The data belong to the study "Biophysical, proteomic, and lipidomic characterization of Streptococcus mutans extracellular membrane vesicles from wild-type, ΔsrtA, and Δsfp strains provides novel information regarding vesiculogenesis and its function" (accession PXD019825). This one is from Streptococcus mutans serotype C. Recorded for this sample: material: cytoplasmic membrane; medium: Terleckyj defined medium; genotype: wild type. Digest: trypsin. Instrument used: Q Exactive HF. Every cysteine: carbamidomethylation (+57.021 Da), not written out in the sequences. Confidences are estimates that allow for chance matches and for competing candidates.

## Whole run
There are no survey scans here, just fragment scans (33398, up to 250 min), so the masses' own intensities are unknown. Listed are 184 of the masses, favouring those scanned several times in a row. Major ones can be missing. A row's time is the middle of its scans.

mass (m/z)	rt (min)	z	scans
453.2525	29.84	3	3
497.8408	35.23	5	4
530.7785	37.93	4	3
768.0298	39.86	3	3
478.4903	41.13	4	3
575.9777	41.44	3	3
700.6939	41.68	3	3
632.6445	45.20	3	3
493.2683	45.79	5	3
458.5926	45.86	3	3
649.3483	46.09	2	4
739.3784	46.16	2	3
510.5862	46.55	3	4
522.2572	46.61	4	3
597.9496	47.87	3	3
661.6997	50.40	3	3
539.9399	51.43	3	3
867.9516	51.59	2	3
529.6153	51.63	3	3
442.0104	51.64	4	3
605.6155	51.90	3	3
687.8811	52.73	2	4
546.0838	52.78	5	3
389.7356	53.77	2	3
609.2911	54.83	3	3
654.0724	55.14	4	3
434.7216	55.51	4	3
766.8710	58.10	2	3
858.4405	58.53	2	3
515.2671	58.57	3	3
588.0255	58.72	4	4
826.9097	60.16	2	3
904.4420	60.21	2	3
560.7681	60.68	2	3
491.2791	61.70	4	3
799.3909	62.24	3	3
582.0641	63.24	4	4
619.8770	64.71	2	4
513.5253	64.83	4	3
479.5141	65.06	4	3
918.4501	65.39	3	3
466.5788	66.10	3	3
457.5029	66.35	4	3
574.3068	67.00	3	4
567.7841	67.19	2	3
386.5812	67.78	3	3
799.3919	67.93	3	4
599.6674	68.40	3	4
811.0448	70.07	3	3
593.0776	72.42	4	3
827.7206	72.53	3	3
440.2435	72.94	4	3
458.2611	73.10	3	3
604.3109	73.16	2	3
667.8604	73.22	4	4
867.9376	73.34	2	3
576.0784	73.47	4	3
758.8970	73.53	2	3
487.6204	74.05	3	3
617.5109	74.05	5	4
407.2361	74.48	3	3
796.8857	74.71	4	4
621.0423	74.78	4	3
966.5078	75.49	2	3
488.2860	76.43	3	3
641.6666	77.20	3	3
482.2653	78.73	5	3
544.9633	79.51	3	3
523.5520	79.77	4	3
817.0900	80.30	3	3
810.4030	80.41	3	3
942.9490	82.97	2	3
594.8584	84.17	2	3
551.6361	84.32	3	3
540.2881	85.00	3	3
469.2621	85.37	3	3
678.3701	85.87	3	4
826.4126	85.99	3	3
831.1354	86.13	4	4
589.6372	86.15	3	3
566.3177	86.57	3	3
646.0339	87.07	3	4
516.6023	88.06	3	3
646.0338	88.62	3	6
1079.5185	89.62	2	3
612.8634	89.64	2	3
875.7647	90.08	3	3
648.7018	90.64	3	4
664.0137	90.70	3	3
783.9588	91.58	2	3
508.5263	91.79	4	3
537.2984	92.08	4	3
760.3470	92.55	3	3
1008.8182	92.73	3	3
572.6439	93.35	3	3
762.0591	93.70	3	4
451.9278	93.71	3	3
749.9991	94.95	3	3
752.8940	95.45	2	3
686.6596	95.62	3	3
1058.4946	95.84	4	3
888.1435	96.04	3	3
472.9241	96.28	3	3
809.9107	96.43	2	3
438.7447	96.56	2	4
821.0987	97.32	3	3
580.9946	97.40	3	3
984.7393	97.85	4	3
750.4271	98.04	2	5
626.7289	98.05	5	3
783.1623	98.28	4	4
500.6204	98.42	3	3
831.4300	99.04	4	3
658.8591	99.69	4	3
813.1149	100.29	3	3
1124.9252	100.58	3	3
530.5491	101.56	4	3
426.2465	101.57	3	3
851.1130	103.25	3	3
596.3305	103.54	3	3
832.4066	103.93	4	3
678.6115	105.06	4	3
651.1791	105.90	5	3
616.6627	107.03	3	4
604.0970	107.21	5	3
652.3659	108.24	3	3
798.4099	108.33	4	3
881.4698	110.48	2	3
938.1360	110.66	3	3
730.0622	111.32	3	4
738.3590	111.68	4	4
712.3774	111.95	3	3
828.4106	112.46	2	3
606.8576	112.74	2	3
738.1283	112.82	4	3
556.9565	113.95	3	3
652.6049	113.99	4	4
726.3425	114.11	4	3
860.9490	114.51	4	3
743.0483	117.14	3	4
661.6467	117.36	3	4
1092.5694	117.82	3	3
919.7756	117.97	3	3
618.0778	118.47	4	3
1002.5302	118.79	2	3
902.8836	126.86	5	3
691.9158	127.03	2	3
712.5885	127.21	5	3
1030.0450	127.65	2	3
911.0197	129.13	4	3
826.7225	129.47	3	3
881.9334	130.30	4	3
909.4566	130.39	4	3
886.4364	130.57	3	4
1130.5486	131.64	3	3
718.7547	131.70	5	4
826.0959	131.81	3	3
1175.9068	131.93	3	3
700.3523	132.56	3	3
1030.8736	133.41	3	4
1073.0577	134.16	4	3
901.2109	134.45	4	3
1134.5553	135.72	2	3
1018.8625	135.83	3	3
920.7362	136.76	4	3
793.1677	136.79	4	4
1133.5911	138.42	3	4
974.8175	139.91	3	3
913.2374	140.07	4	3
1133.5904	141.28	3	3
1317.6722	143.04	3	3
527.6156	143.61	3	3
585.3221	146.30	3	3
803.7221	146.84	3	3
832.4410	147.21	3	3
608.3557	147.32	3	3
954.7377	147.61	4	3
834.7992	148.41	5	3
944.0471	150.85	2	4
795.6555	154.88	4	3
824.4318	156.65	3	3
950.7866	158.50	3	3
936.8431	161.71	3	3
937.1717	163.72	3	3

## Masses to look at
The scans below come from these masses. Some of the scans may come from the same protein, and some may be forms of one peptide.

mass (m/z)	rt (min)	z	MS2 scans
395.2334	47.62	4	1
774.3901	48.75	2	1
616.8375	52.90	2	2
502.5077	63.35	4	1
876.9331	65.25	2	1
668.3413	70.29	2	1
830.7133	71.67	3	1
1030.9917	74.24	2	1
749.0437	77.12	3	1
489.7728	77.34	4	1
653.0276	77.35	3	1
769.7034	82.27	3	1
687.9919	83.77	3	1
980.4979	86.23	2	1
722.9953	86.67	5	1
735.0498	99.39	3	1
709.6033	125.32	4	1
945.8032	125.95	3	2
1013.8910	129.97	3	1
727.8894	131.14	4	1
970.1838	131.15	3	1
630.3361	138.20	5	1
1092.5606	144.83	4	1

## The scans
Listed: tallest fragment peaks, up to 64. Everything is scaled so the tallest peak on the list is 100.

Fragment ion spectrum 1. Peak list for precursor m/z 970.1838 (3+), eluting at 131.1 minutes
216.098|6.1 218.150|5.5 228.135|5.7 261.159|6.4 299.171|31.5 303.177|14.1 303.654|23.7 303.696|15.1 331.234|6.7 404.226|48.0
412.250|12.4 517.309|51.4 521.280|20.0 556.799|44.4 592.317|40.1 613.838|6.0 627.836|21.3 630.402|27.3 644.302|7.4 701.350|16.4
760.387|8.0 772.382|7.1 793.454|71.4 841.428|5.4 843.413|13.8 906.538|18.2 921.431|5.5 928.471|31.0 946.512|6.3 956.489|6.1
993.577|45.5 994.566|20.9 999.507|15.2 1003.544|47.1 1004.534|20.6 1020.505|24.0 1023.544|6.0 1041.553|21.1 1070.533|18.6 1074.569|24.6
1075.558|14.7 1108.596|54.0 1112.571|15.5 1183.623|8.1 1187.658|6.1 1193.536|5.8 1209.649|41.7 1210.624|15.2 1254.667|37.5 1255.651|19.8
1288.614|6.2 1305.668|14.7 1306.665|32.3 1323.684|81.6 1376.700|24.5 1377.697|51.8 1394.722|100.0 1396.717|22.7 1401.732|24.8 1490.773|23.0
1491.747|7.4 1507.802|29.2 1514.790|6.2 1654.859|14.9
Sequence: AINLKEGDSLAAAFIANTDSIYILTQR
Estimated confidence: 99%
Source protein: a variant or close relative of DNA topoisomerase 4 subunit A (parC, Q8DTW6)
Peak annotations: 1394.72 (y12), 1323.68 (y11), 793.45 (y6), 1108.60 (y9), 1377.70 (y12-NH3), 517.31 (y4), 404.23 (y3), 993.58 (y8), 556.80 (b11(2+)), 1209.65 (y10), 592.32 (b12(2+)), 1254.67 (b13), 1306.67 (y11-NH3), 299.17 (b3), 928.47 (b9), 1507.80 (y13), 1401.73 (b14), 1376.70 (y12-H2O), 1490.77 (y13-NH3), 627.84 (b13(2+)), 1041.55 (b10), 521.28 (b10(2+)), 906.54 (y7), 1654.86 (y14), 303.18 (y2), 412.25 (b4), 1183.62 (b12), 261.16 (int FI), 216.10 (int NT), 1023.54 (b10-H2O), 228.14 (int IN)

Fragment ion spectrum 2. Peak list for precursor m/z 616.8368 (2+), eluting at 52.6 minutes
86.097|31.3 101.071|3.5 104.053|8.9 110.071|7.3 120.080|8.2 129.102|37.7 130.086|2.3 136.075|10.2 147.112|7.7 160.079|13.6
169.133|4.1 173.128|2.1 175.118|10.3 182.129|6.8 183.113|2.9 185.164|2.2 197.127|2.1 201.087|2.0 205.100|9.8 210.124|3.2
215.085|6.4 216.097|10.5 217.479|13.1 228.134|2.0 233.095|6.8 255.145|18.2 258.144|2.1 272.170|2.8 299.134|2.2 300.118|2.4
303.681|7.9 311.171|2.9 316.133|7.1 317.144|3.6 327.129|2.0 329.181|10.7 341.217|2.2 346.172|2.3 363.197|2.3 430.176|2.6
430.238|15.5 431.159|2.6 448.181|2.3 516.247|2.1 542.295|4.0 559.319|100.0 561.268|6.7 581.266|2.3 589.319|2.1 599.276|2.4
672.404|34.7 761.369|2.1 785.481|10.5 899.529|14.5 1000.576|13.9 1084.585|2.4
Sequence: MTTNLIPVTSR
Estimated confidence: 99%
Source protein: DNA topoisomerase 4 subunit A (parC, Q8DTW6)
Peak annotations: 559.32 (y5), 672.40 (y6), 86.10 (L/I immonium), 899.53 (y8), 1000.58 (y9), 329.18 (int TNL), 216.10 (int TN), 785.48 (y7), 175.12 (y1), 205.10 (a2), 104.05 (M immonium), 316.13 (b3-H2O), 233.10 (b2), 561.27 (b5), 215.09 (b2-H2O), 169.13 (int PV-CO), 542.30 (y5-NH3), 317.14 (int TTN), 311.17 (int TNL-H2O), 430.18 (b4-H2O), 431.16 (b4-NH3), 1084.59 (y10-NH3), 448.18 (b4), 346.17 (y3-NH3), 363.20 (y3), 299.13 (int TTN-H2O), 341.22 (int NLI), 197.13 (int PV), 228.13 (int NL)

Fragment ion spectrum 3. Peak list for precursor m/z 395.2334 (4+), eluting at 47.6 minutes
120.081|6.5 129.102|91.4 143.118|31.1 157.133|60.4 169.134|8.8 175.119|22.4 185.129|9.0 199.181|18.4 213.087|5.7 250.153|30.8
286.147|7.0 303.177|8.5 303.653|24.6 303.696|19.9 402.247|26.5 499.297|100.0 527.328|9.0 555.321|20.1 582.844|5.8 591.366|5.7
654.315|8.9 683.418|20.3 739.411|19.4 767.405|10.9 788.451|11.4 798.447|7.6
Sequence: ALPDIRDGLKPVQR
Estimated confidence: 90%
Source protein: DNA topoisomerase 4 subunit A (parC, Q8DTW6)
Peak annotations: 499.30 (y4), 157.13 (a2), 250.15 (y4(2+)), 402.25 (y3), 175.12 (y1), 185.13 (b2), 303.18 (y2), 286.15 (y2-NH3), 582.84 (y10-NH3(2+)), 213.09 (int PD), 591.37 (y10(2+))

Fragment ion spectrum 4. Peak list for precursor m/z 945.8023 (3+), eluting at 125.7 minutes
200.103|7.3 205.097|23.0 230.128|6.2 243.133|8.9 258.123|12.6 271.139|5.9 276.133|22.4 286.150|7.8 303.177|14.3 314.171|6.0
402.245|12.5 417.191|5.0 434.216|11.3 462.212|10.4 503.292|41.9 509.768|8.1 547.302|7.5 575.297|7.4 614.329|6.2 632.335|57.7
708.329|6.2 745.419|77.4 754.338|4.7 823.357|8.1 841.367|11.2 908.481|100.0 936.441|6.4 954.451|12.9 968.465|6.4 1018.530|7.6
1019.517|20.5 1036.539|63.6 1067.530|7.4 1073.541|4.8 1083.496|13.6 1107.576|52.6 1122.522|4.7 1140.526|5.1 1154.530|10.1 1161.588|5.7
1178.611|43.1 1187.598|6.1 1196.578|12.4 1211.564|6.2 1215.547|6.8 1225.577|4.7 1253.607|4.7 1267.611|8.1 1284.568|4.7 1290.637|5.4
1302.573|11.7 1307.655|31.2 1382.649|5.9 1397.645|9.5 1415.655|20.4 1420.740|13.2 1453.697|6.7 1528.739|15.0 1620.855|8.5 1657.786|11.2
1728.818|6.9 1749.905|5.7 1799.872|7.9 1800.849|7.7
Sequence: GFAWLDTGTHESLLEAAQYIETVQR
Estimated confidence: 99%
Source protein: Glucose-1-phosphate thymidylyltransferase (rmlA, P95778)
Peak annotations: 908.48 (y7), 745.42 (y6), 1036.54 (y8), 632.34 (y5), 1107.58 (y9), 1178.61 (y10), 503.29 (y4), 1307.66 (y11), 205.10 (b2), 276.13 (b3), 1019.52 (y8-NH3), 1415.66 (b13), 1528.74 (b14), 303.18 (y2), 1420.74 (y12), 258.12 (b3-H2O), 402.25 (y3), 1302.57 (b12), 434.22 (a4), 1657.79 (b15), 462.21 (b4), 1397.65 (b13-H2O), 243.13 (int LE), 1620.86 (y14), 509.77 (y8-H2O(2+)), 286.15 (y2-NH3), 1018.53 (y8-H2O), 547.30 (a5), 575.30 (b5), 200.10 (int AQ), 1728.82 (b16), 1215.55 (b11), 614.33 (y5-H2O), 708.33 (b13(2+)), 1187.60 (y21(2+)), 314.17 (int LEA), 271.14 (int AAQ), 1161.59 (y10-NH3), 1749.91 (y15), 1290.64 (y11-NH3), 1073.54 (y19(2+)), 1284.57 (b12-H2O)

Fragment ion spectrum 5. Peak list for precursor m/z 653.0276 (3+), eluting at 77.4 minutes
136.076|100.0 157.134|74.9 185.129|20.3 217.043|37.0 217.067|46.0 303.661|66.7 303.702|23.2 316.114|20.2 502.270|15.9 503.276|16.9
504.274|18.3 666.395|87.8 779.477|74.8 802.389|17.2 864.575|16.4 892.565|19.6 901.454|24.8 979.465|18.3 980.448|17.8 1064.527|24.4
Sequence: ARLPVELIYVEQFNHK isolated at M+1
Estimated confidence: 90%
Source protein: GIY-YIG domain-containing protein (SMU_621c, Q8DV84)
Peak annotations: 136.08 (Y immonium), 666.40 (b6), 779.48 (b7), 901.45 (y7), 1064.53 (y8), 892.57 (b8), 802.39 (y6), 864.58 (a8)

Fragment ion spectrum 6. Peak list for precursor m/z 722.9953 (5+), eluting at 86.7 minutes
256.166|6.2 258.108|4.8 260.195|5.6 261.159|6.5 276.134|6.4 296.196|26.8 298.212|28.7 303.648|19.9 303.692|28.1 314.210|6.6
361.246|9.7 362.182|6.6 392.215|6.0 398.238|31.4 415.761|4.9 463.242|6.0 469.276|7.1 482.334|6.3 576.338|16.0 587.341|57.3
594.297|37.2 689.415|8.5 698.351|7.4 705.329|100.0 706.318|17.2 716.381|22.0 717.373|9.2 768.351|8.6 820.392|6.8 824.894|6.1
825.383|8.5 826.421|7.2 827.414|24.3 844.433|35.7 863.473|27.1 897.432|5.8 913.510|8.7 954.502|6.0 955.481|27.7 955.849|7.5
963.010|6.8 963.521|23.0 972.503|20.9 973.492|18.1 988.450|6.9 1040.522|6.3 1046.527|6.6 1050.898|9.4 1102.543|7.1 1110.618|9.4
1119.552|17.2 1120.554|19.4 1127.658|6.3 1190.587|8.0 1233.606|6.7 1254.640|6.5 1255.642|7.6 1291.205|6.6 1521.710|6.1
Sequence: no reliable match
Part of the spectrum fits: LIALAYNSEAFQQEPETLK (3+), giving 260.20 (y2), 298.21 (b3), 361.25 (y3), 482.33 (b5), 587.34 (y5), 716.38 (y6), 972.50 (y8)

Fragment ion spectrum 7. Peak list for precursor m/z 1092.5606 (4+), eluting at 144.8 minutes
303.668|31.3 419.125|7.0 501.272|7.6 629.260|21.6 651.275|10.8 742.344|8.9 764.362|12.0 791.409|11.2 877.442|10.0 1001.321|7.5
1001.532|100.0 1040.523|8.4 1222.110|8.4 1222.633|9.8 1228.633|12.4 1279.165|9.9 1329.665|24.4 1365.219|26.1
Sequence: MDFKEILYNVDNGVATLTLNRPEVSN(+0.98)GFNIPICEEILK
Estimated confidence: 35%
Could also be: MDFKEILYNVDNGVATLTLN(+0.98)RPEVSNGFNIPICEEILK, 5%; MDFKEILYNVDNGVATLTLNRPEVSNGFN(+0.98)IPICEEILK, 5%; MDFKEILYNVDNGVATLTLNRPEVSNGFNIPICEEILK isolated at M+1, 5%
A deamidated peptide is hard to tell from a heavier isotope of the unmodified one.
Source protein: Trans-2-decenoyl-[acyl-carrier-protein] isomerase (fabM, Q8DSN0), if the peptide is right
Peak annotations for the first candidate: 1001.53 (y8), 1365.22 (y24(2+)), 629.26 (int PICEE), 764.36 (b6), 791.41 (y6), 651.28 (b5), 877.44 (b7), 1279.17 (y22(2+)), 1222.63 (y21(2+)), 742.34 (int PICEEI), 1040.52 (b8), 501.27 (y8(2+)), 419.13 (int CEE)

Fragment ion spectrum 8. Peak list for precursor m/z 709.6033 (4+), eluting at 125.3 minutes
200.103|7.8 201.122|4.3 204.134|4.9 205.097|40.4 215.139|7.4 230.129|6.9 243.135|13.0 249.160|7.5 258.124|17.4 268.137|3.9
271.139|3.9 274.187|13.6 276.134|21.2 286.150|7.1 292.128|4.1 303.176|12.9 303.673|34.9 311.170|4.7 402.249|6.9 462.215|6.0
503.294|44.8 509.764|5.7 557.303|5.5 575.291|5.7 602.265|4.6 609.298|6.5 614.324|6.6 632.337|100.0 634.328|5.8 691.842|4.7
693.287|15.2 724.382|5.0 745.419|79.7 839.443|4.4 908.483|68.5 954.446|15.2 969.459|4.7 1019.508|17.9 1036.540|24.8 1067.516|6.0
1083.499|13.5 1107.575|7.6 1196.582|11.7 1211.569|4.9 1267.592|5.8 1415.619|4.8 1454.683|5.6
The same neutral mass as scan 4, at another charge and at about the same time. Recurring here: scan 4's y2, y3, y4, y5, y6, y7, y8 and y9.
Sequence: GFAWLDTGTHESLLEAAQYIETVQR
Estimated confidence: 99%
Source protein: Glucose-1-phosphate thymidylyltransferase (rmlA, P95778)
Peak annotations: 632.34 (y5), 745.42 (y6), 908.48 (y7), 503.29 (y4), 205.10 (b2), 1036.54 (y8), 276.13 (b3), 1019.51 (y8-NH3), 258.12 (b3-H2O), 243.14 (int LE), 303.18 (y2), 200.10 (int AQ), 1107.58 (y9), 215.14 (int LE-CO), 286.15 (y2-NH3), 402.25 (y3), 614.32 (y5-H2O), 462.22 (b4), 509.76 (y8-H2O(2+)), 575.29 (b5), 201.12 (int SL), 292.13 (int QY), 271.14 (int AAQ)

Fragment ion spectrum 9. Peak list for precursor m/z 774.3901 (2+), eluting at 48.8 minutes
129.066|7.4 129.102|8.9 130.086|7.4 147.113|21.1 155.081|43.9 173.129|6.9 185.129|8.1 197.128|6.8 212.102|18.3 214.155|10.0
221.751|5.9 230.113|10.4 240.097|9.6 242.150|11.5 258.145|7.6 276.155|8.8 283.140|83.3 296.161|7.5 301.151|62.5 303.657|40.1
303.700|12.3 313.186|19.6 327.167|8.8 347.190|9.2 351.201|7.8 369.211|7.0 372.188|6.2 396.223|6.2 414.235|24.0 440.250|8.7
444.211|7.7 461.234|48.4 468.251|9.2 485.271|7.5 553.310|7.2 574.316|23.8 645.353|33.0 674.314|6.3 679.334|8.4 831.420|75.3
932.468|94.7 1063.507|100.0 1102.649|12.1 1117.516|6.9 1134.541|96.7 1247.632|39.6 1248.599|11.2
Sequence: ATQLAMTGEALNAEK
Estimated confidence: 99%
Source protein: Trans-2-decenoyl-[acyl-carrier-protein] isomerase (fabM, Q8DSN0)
Peak annotations: 1063.51 (y10), 1134.54 (y11), 932.47 (y9), 283.14 (b3-H2O), 831.42 (y8), 301.15 (b3), 461.23 (y4), 155.08 (b2-H2O), 1247.63 (y12), 645.35 (y6), 414.24 (b4), 574.32 (y5), 147.11 (y1), 313.19 (int QLA), 212.10 (int TQ-H2O), 242.15 (int QL), 230.11 (int TQ), 214.16 (int QL-CO), 468.25 (b5-NH3), 347.19 (y3), 129.10 (y1-H2O), 276.16 (y2), 679.33 (y13-H2O(2+)), 185.13 (int LA), 444.21 (y4-NH3), 258.15 (y2-H2O), 485.27 (b5), 130.09 (y1-NH3), 1117.52 (y11-NH3), 396.22 (b4-H2O)

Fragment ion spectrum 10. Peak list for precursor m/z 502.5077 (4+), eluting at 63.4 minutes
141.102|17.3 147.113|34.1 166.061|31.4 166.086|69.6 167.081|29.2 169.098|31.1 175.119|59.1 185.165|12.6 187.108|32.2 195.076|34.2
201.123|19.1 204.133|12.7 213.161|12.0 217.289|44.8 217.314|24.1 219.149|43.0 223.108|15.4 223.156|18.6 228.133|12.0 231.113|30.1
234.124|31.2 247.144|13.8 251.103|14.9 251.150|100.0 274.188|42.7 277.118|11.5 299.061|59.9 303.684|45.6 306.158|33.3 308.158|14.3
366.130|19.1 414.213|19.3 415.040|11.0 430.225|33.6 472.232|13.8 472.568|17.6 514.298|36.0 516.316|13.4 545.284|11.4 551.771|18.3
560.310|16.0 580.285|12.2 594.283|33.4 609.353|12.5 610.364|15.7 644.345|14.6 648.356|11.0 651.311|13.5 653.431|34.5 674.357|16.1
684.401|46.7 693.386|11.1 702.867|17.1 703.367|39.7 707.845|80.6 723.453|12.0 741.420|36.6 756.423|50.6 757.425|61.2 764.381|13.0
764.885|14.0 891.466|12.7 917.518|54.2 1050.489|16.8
Sequence: LHYIEEHQHINLVSQF
Estimated confidence: 99%
Source protein: GIY-YIG domain-containing protein (SMU_621c, Q8DV84)
Peak annotations: 251.15 (b2), 707.85 (b11(2+)), 166.09 (y1), 594.28 (b9(2+)), 414.21 (b3), 223.16 (a2), 472.57 (b11(3+) 13C), 1050.49 (b8), 764.89 (b12(2+) 13C), 472.23 (b11(3+)), 764.38 (b12(2+)), 277.12 (y2-NH3)

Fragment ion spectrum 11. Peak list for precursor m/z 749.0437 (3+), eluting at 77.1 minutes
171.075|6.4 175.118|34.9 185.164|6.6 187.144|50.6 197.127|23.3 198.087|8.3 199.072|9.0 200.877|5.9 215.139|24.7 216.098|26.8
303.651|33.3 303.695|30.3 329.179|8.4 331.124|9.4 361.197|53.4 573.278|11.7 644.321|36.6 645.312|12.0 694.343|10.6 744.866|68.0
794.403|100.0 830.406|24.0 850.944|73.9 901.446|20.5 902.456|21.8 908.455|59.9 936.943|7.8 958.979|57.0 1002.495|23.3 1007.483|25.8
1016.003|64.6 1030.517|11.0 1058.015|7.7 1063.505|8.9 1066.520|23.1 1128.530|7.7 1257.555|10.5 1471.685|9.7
Sequence: LTNTDIVTLENEEAELRER
Estimated confidence: 90%
Source protein: DNA topoisomerase 4 subunit A (parC, Q8DTW6)
Peak annotations: 794.40 (y13(2+)), 850.94 (y14(2+)), 744.87 (y12(2+)), 1016.00 (y17(2+)), 908.46 (y15(2+)), 958.98 (y16(2+)), 187.14 (a2), 175.12 (y1), 216.10 (int TN), 1007.48 (y17-NH3(2+)), 215.14 (b2), 197.13 (b2-H2O), 1066.52 (y18(2+)), 902.46 (y7), 573.28 (y9(2+)), 694.34 (y11(2+)), 1257.56 (y10-NH3), 1471.69 (y12-NH3), 331.12 (int NTD), 329.18 (b3), 198.09 (int TN-H2O), 1128.53 (y9-NH3), 1058.02 (y18-NH3(2+))

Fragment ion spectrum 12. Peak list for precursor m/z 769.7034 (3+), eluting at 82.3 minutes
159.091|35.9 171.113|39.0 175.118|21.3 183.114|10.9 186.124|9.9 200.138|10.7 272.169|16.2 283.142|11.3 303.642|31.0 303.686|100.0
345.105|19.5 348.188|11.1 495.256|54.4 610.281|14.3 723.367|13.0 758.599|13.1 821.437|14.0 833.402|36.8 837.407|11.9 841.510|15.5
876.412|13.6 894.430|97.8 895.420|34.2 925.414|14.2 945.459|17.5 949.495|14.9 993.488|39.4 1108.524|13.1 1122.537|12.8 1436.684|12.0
Sequence: unassigned
Part of the spectrum fits: AVDNDIKNWQEVGNLDFGGSK (3+), giving 171.11 (b2), 348.19 (y4), 495.26 (y5), 610.28 (y6), 723.37 (y7), 837.41 (y8), 894.43 (y9), 1122.54 (y11), 1436.68 (y13)

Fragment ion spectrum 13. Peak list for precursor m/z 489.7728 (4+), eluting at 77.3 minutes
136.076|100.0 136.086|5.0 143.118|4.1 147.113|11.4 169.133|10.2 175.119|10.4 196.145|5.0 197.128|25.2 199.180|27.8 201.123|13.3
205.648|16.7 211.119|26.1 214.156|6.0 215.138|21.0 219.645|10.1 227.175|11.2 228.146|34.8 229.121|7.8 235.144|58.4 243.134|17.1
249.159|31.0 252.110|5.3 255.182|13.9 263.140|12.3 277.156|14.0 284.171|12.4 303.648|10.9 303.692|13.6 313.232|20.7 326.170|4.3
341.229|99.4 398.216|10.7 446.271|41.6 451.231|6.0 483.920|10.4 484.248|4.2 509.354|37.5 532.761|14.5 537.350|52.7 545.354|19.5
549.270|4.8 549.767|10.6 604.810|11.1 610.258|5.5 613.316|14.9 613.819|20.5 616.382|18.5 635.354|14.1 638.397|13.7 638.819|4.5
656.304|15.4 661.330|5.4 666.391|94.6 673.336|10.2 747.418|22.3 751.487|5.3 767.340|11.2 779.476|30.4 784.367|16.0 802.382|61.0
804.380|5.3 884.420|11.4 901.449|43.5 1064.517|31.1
Sequence: ARLPVELIYVEQFNHK
Estimated confidence: 99%
Source protein: GIY-YIG domain-containing protein (SMU_621c, Q8DV84)
Peak annotations: 136.08 (Y immonium), 341.23 (b3), 666.39 (b6), 802.38 (y6), 235.14 (int YV-CO), 537.35 (b5), 901.45 (y7), 509.35 (a5), 228.15 (b2), 1064.52 (y8), 249.16 (int IY-CO), 779.48 (b7), 199.18 (int LI-CO), 211.12 (b2-NH3), 197.13 (int PV), 215.14 (int EL-CO), 313.23 (a3), 243.13 (int EL), 784.37 (y6-H2O), 532.76 (y8(2+)), 277.16 (int IY), 638.40 (a6), 284.17 (y2), 263.14 (int YV), 884.42 (y7-NH3), 147.11 (y1), 227.18 (int LI), 398.22 (y3), 169.13 (int PV-CO), 673.34 (y5), 219.65 (b4(2+)), 451.23 (y7(2+)), 252.11 (int NH), 326.17 (int PVE)

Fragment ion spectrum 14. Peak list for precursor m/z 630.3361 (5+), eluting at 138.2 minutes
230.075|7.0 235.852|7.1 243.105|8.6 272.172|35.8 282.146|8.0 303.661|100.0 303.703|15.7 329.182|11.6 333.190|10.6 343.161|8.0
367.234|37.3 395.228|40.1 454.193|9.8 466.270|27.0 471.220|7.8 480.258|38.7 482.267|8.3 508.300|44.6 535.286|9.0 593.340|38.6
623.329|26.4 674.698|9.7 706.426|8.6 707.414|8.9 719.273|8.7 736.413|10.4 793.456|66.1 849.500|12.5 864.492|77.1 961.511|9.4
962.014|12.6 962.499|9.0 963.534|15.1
Sequence: SIQLNDLTNQVSMIRDDLKNLLDHVPR
Estimated confidence: 90%
Source protein: GIY-YIG domain-containing protein (SMU_621c, Q8DV84)
Peak annotations: 508.30 (y4), 272.17 (y2), 623.33 (y5), 963.53 (y8), 962.01 (y16(2+) 13C), 849.50 (y7), 329.18 (b3), 736.41 (y6), 961.51 (y16(2+)), 482.27 (y8(2+)), 343.16 (int LND), 471.22 (int QLND)

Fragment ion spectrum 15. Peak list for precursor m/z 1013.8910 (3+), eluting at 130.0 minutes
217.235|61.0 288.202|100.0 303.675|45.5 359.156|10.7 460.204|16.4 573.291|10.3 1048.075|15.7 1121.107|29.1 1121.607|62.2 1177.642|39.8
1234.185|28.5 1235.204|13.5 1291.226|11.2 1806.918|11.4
Sequence: TTQELLIFTNLGNVIYRPIHELADIR
Estimated confidence: 60%
Source protein: DNA topoisomerase 4 subunit A (parC, Q8DTW6), if the peptide is right
Peak annotations: 288.20 (y2), 1121.61 (y19(2+) 13C), 1177.64 (y20(2+)), 1121.11 (y19(2+)), 1234.19 (y21(2+)), 460.20 (b4), 359.16 (int TQE), 573.29 (b5)

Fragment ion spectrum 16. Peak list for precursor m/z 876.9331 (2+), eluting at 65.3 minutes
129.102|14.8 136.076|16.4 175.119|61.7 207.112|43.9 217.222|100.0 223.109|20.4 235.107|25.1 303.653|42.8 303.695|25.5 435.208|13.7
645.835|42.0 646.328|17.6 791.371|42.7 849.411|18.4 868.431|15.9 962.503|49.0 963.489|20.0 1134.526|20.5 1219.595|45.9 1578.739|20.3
Sequence: AYLDRGDLSVEVMER
Estimated confidence: 99%
Source protein: Glucose-1-phosphate thymidylyltransferase (rmlA, P95778)
Peak annotations: 175.12 (y1), 962.50 (y8), 1219.60 (b11), 207.11 (a2), 791.37 (b7), 645.84 (y11(2+)), 235.11 (b2), 1134.53 (y10), 1578.74 (b14), 849.41 (y7), 136.08 (Y immonium), 868.43 (parent-NH3(2+)), 435.21 (y3)

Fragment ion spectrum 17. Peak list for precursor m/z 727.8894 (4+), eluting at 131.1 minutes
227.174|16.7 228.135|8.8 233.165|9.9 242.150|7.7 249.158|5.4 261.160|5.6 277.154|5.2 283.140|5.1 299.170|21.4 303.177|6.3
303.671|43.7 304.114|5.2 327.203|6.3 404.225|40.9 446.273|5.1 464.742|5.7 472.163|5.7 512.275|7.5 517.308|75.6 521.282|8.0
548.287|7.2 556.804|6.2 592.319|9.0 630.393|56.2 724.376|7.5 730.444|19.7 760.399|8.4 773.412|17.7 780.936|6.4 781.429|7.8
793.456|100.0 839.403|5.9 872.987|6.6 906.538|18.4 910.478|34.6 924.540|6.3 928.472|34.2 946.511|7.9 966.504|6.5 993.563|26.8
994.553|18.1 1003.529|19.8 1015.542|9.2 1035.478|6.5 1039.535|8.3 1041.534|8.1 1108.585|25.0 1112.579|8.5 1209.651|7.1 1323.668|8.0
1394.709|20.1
The same neutral mass as scan 1, in a different charge state and at about the same time. The peaks in common include that scan's y3, y4, y6, y7, y8, y9, y10 and y12.
Sequence: AINLKEGDSLAAAFIANTDSIYILTQR
Estimated confidence: 99%
Source protein: a variant or close relative of DNA topoisomerase 4 subunit A (parC, Q8DTW6)
Peak annotations: 793.46 (y6), 517.31 (y4), 630.39 (y5), 404.23 (y3), 928.47 (b9), 993.56 (y8), 1108.59 (y9), 299.17 (b3), 1394.71 (y12), 906.54 (y7), 227.17 (int IL), 233.17 (int FI-CO), 592.32 (b12(2+)), 228.14 (int IN), 1112.58 (b11), 521.28 (b10(2+)), 946.51 (y26(3+)), 512.28 (b10-H2O(2+)), 548.29 (b11-NH3(2+)), 1209.65 (y10), 303.18 (y2), 327.20 (int LAAA), 556.80 (b11(2+)), 464.74 (b9(2+)), 261.16 (int FI), 249.16 (int IY-CO), 277.15 (int IY), 304.11 (int TDS)

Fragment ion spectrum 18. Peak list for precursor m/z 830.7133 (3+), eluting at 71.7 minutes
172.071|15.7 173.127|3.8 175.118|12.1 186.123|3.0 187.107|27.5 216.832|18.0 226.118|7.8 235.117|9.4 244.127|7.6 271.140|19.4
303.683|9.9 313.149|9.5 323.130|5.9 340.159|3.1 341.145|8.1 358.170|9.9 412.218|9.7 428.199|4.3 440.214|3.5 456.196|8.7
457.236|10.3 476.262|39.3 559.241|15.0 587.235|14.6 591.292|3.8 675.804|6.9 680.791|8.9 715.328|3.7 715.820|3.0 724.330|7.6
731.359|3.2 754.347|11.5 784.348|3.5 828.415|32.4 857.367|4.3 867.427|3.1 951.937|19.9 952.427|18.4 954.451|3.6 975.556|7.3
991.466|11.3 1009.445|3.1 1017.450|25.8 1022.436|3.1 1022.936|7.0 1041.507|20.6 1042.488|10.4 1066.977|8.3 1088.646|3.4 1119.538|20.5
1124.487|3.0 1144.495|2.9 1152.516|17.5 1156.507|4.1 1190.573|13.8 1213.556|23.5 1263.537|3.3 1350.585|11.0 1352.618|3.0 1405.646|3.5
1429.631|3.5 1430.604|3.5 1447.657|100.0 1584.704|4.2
Sequence: SVGNVMGNFHPHGDSSIYDAMVR
Estimated confidence: 99%
Source protein: DNA topoisomerase 4 subunit A (parC, Q8DTW6)
Peak annotations: 1447.66 (y13), 476.26 (y4), 187.11 (b2), 1017.45 (y18(2+)), 1213.56 (y11), 1041.51 (y9), 951.94 (y17(2+)), 271.14 (int VGN), 1152.52 (y21(2+)), 172.07 (int GN), 175.12 (y1), 754.35 (y6), 1350.59 (y12), 457.24 (b5), 358.17 (b4), 235.12 (int HP), 456.20 (int GNFH), 1066.98 (y19(2+)), 341.15 (b4-NH3), 226.12 (b3-H2O), 724.33 (y13(2+)), 244.13 (b3), 675.80 (y12(2+)), 1584.70 (y14), 1156.51 (y10), 591.29 (y5), 715.33 (y13-H2O(2+)), 954.45 (y8), 784.35 (y14-NH3(2+)), 1429.63 (y13-H2O), 1430.60 (y13-NH3), 440.21 (b5-NH3), 867.43 (y7), 340.16 (b4-H2O), 715.82 (y13-NH3(2+))

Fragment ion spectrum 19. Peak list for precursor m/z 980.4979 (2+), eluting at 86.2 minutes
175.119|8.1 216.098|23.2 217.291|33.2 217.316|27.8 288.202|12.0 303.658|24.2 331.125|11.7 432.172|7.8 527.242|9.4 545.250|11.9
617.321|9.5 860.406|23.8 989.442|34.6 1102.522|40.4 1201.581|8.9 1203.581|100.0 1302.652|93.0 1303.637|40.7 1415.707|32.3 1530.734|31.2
Sequence: LTNTDIVTLENEEAELR
Estimated confidence: 99%
Source protein: DNA topoisomerase 4 subunit A (parC, Q8DTW6)
Peak annotations: 1203.58 (y10), 1302.65 (y11), 1102.52 (y9), 989.44 (y8), 1415.71 (y12), 1530.73 (y13), 860.41 (y7), 216.10 (int TN), 288.20 (y2), 545.25 (b5), 331.13 (int NTD), 617.32 (y5), 527.24 (b5-H2O), 175.12 (y1), 432.17 (int TNTD)

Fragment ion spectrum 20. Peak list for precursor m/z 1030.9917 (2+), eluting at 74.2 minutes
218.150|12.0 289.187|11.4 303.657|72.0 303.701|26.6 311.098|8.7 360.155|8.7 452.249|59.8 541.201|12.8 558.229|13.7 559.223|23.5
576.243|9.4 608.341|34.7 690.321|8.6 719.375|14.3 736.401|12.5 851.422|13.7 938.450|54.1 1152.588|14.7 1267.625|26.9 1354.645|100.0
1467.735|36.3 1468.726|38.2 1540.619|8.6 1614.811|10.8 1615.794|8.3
Sequence: TSNGSFISDTISDQGVYAAK
Estimated confidence: 99%
Source protein: DNA topoisomerase 4 subunit A (parC, Q8DTW6)
Peak annotations: 1354.65 (y13), 452.25 (y4), 938.45 (y9), 1467.74 (y14), 608.34 (y6), 1267.63 (y12), 1152.59 (y11), 719.38 (y7-NH3), 851.42 (y8), 736.40 (y7), 218.15 (y2), 289.19 (y3), 1614.81 (y15), 576.24 (b6-H2O), 360.16 (b4), 690.32 (b7-NH3)

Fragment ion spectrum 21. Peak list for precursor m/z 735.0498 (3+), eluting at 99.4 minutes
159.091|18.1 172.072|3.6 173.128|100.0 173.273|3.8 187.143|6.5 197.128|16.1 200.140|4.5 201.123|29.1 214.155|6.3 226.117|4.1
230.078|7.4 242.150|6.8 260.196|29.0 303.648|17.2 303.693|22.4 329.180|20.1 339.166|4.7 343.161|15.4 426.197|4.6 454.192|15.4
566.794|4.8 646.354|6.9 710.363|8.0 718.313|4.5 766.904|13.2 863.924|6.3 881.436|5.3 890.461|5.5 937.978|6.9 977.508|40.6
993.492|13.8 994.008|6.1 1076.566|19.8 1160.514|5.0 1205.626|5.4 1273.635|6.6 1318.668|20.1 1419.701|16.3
Sequence: SIQLNDLTNQVSMIRDDLK
Estimated confidence: 99%
Source protein: GIY-YIG domain-containing protein (SMU_621c, Q8DV84)
Peak annotations: 173.13 (a2), 977.51 (y8), 201.12 (b2), 260.20 (y2), 329.18 (b3), 1318.67 (y11), 1076.57 (y9), 1419.70 (y12), 343.16 (int LND), 993.49 (y17-NH3(2+)), 766.90 (y13(2+)), 710.36 (y12(2+)), 646.35 (y5), 937.98 (y16(2+)), 242.15 (int IQ), 214.16 (int IQ-CO), 890.46 (y7), 881.44 (y15(2+))

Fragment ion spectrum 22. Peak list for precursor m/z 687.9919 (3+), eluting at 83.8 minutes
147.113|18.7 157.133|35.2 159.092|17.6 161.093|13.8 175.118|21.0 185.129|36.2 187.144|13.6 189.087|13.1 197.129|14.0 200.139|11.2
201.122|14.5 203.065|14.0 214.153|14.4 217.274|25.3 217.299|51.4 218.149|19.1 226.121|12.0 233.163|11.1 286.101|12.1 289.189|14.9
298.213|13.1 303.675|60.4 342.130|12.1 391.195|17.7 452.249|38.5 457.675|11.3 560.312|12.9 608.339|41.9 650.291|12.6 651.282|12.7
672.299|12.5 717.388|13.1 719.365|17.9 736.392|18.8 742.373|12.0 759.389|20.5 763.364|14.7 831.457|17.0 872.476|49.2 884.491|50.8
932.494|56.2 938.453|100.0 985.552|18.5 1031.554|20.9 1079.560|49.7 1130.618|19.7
Relative to scan 20, this peptide measures about 0.99 Da heavier. Shared peaks include that scan's y2, y3, y4, y6, y7 and y9.
Sequence: TSN(+0.98)GSFISDTISDQGVYAAK
Estimated confidence: 90%
Source protein: DNA topoisomerase 4 subunit A (parC, Q8DTW6)
Peak annotations: 938.45 (y9), 608.34 (y6), 452.25 (y4), 218.15 (y2), 736.39 (y7), 147.11 (y1), 719.37 (y7-NH3), 391.20 (int GVYA), 289.19 (y3), 201.12 (y2-NH3), 161.09 (a2), 189.09 (b2), 286.10 (b3-H2O), 200.14 (y2-H2O)

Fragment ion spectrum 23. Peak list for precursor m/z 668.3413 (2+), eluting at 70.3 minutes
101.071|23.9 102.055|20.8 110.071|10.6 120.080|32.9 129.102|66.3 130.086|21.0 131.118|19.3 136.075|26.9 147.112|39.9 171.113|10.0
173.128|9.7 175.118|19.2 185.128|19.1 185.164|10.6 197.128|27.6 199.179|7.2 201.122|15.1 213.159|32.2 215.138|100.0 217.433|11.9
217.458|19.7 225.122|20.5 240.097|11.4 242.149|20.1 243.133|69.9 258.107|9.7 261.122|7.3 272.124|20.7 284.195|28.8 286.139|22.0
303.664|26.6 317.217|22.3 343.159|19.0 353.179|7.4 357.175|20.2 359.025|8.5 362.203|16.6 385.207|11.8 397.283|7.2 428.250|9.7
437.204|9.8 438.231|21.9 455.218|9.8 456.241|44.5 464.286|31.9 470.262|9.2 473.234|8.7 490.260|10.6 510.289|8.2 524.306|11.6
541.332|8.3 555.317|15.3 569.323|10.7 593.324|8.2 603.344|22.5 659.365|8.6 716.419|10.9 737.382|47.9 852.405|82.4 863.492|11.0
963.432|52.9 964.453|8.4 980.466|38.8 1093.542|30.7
Sequence: ELLQDGSEFGIK
Estimated confidence: 99%
Source protein: Glucose-1-phosphate thymidylyltransferase (rmlA, P95778)
Peak annotations: 215.14 (a2), 852.41 (y8), 243.13 (b2), 129.10 (y1-H2O), 963.43 (y9-NH3), 737.38 (y7), 147.11 (y1), 980.47 (y9), 120.08 (F immonium), 464.29 (y4), 1093.54 (y10), 101.07 (Q immonium), 317.22 (y3), 130.09 (y1-NH3), 102.06 (a1), 225.12 (b2-H2O), 357.18 (int LQD), 242.15 (int LQ), 171.11 (int GI), 470.26 (int LLQD), 593.32 (y5)

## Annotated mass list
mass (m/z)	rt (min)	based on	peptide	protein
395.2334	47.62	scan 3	ALPDIRDGLKPVQR	parC
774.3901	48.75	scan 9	ATQLAMTGEALNAEK	fabM
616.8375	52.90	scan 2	MTTNLIPVTSR	parC
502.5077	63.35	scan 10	LHYIEEHQHINLVSQF	GIY-YIG domain-containing protein (Q8DV84)
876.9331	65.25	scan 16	AYLDRGDLSVEVMER	rmlA
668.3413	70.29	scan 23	ELLQDGSEFGIK	rmlA
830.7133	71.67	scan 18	SVGNVMGNFHPHGDSSIYDAMVR	parC
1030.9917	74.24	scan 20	TSNGSFISDTISDQGVYAAK	parC
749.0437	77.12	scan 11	LTNTDIVTLENEEAELRER	parC
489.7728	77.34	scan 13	ARLPVELIYVEQFNHK	GIY-YIG domain-containing protein (Q8DV84)
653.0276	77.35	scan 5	ARLPVELIYVEQFNHK isolated at M+1	GIY-YIG domain-containing protein (Q8DV84)
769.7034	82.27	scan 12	no label	-
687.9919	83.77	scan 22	TSN(+0.98)GSFISDTISDQGVYAAK	parC
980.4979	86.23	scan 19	LTNTDIVTLENEEAELR	parC
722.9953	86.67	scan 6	no label	-
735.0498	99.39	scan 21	SIQLNDLTNQVSMIRDDLK	GIY-YIG domain-containing protein (Q8DV84)
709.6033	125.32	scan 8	GFAWLDTGTHESLLEAAQYIETVQR	rmlA
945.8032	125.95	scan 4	GFAWLDTGTHESLLEAAQYIETVQR	rmlA
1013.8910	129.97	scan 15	TTQELLIFTNLGNVIYRPIHELADIR (uncertain)	parC, if the peptide is right
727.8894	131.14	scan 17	AINLKEGDSLAAAFIANTDSIYILTQR	a variant or close relative of parC
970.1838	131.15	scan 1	AINLKEGDSLAAAFIANTDSIYILTQR	a variant or close relative of parC
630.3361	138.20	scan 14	SIQLNDLTNQVSMIRDDLKNLLDHVPR	GIY-YIG domain-containing protein (Q8DV84)
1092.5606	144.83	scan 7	MDFKEILYNVDNGVATLTLNRPEVSN(+0.98)GFNIPICEEILK (only a guess)	fabM, if the peptide is right

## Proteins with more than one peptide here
- Scans 1, 2, 3, 11, 17, 18, 19, 20 and 22: 7 peptides of DNA topoisomerase 4 subunit A (parC, Q8DTW6) or of its close relatives. Scan 15 may belong here too.
- Scans 4, 8, 16 and 23: 3 peptides of Glucose-1-phosphate thymidylyltransferase (rmlA, P95778). These scans cover residues 63-74 and 203-242 of its 289 residues.
- Scans 5, 10, 13, 14 and 21: 4 peptides of GIY-YIG domain-containing protein (SMU_621c, Q8DV84). These scans cover residues 88-114, 290-305 and 324-339 of its 339 residues.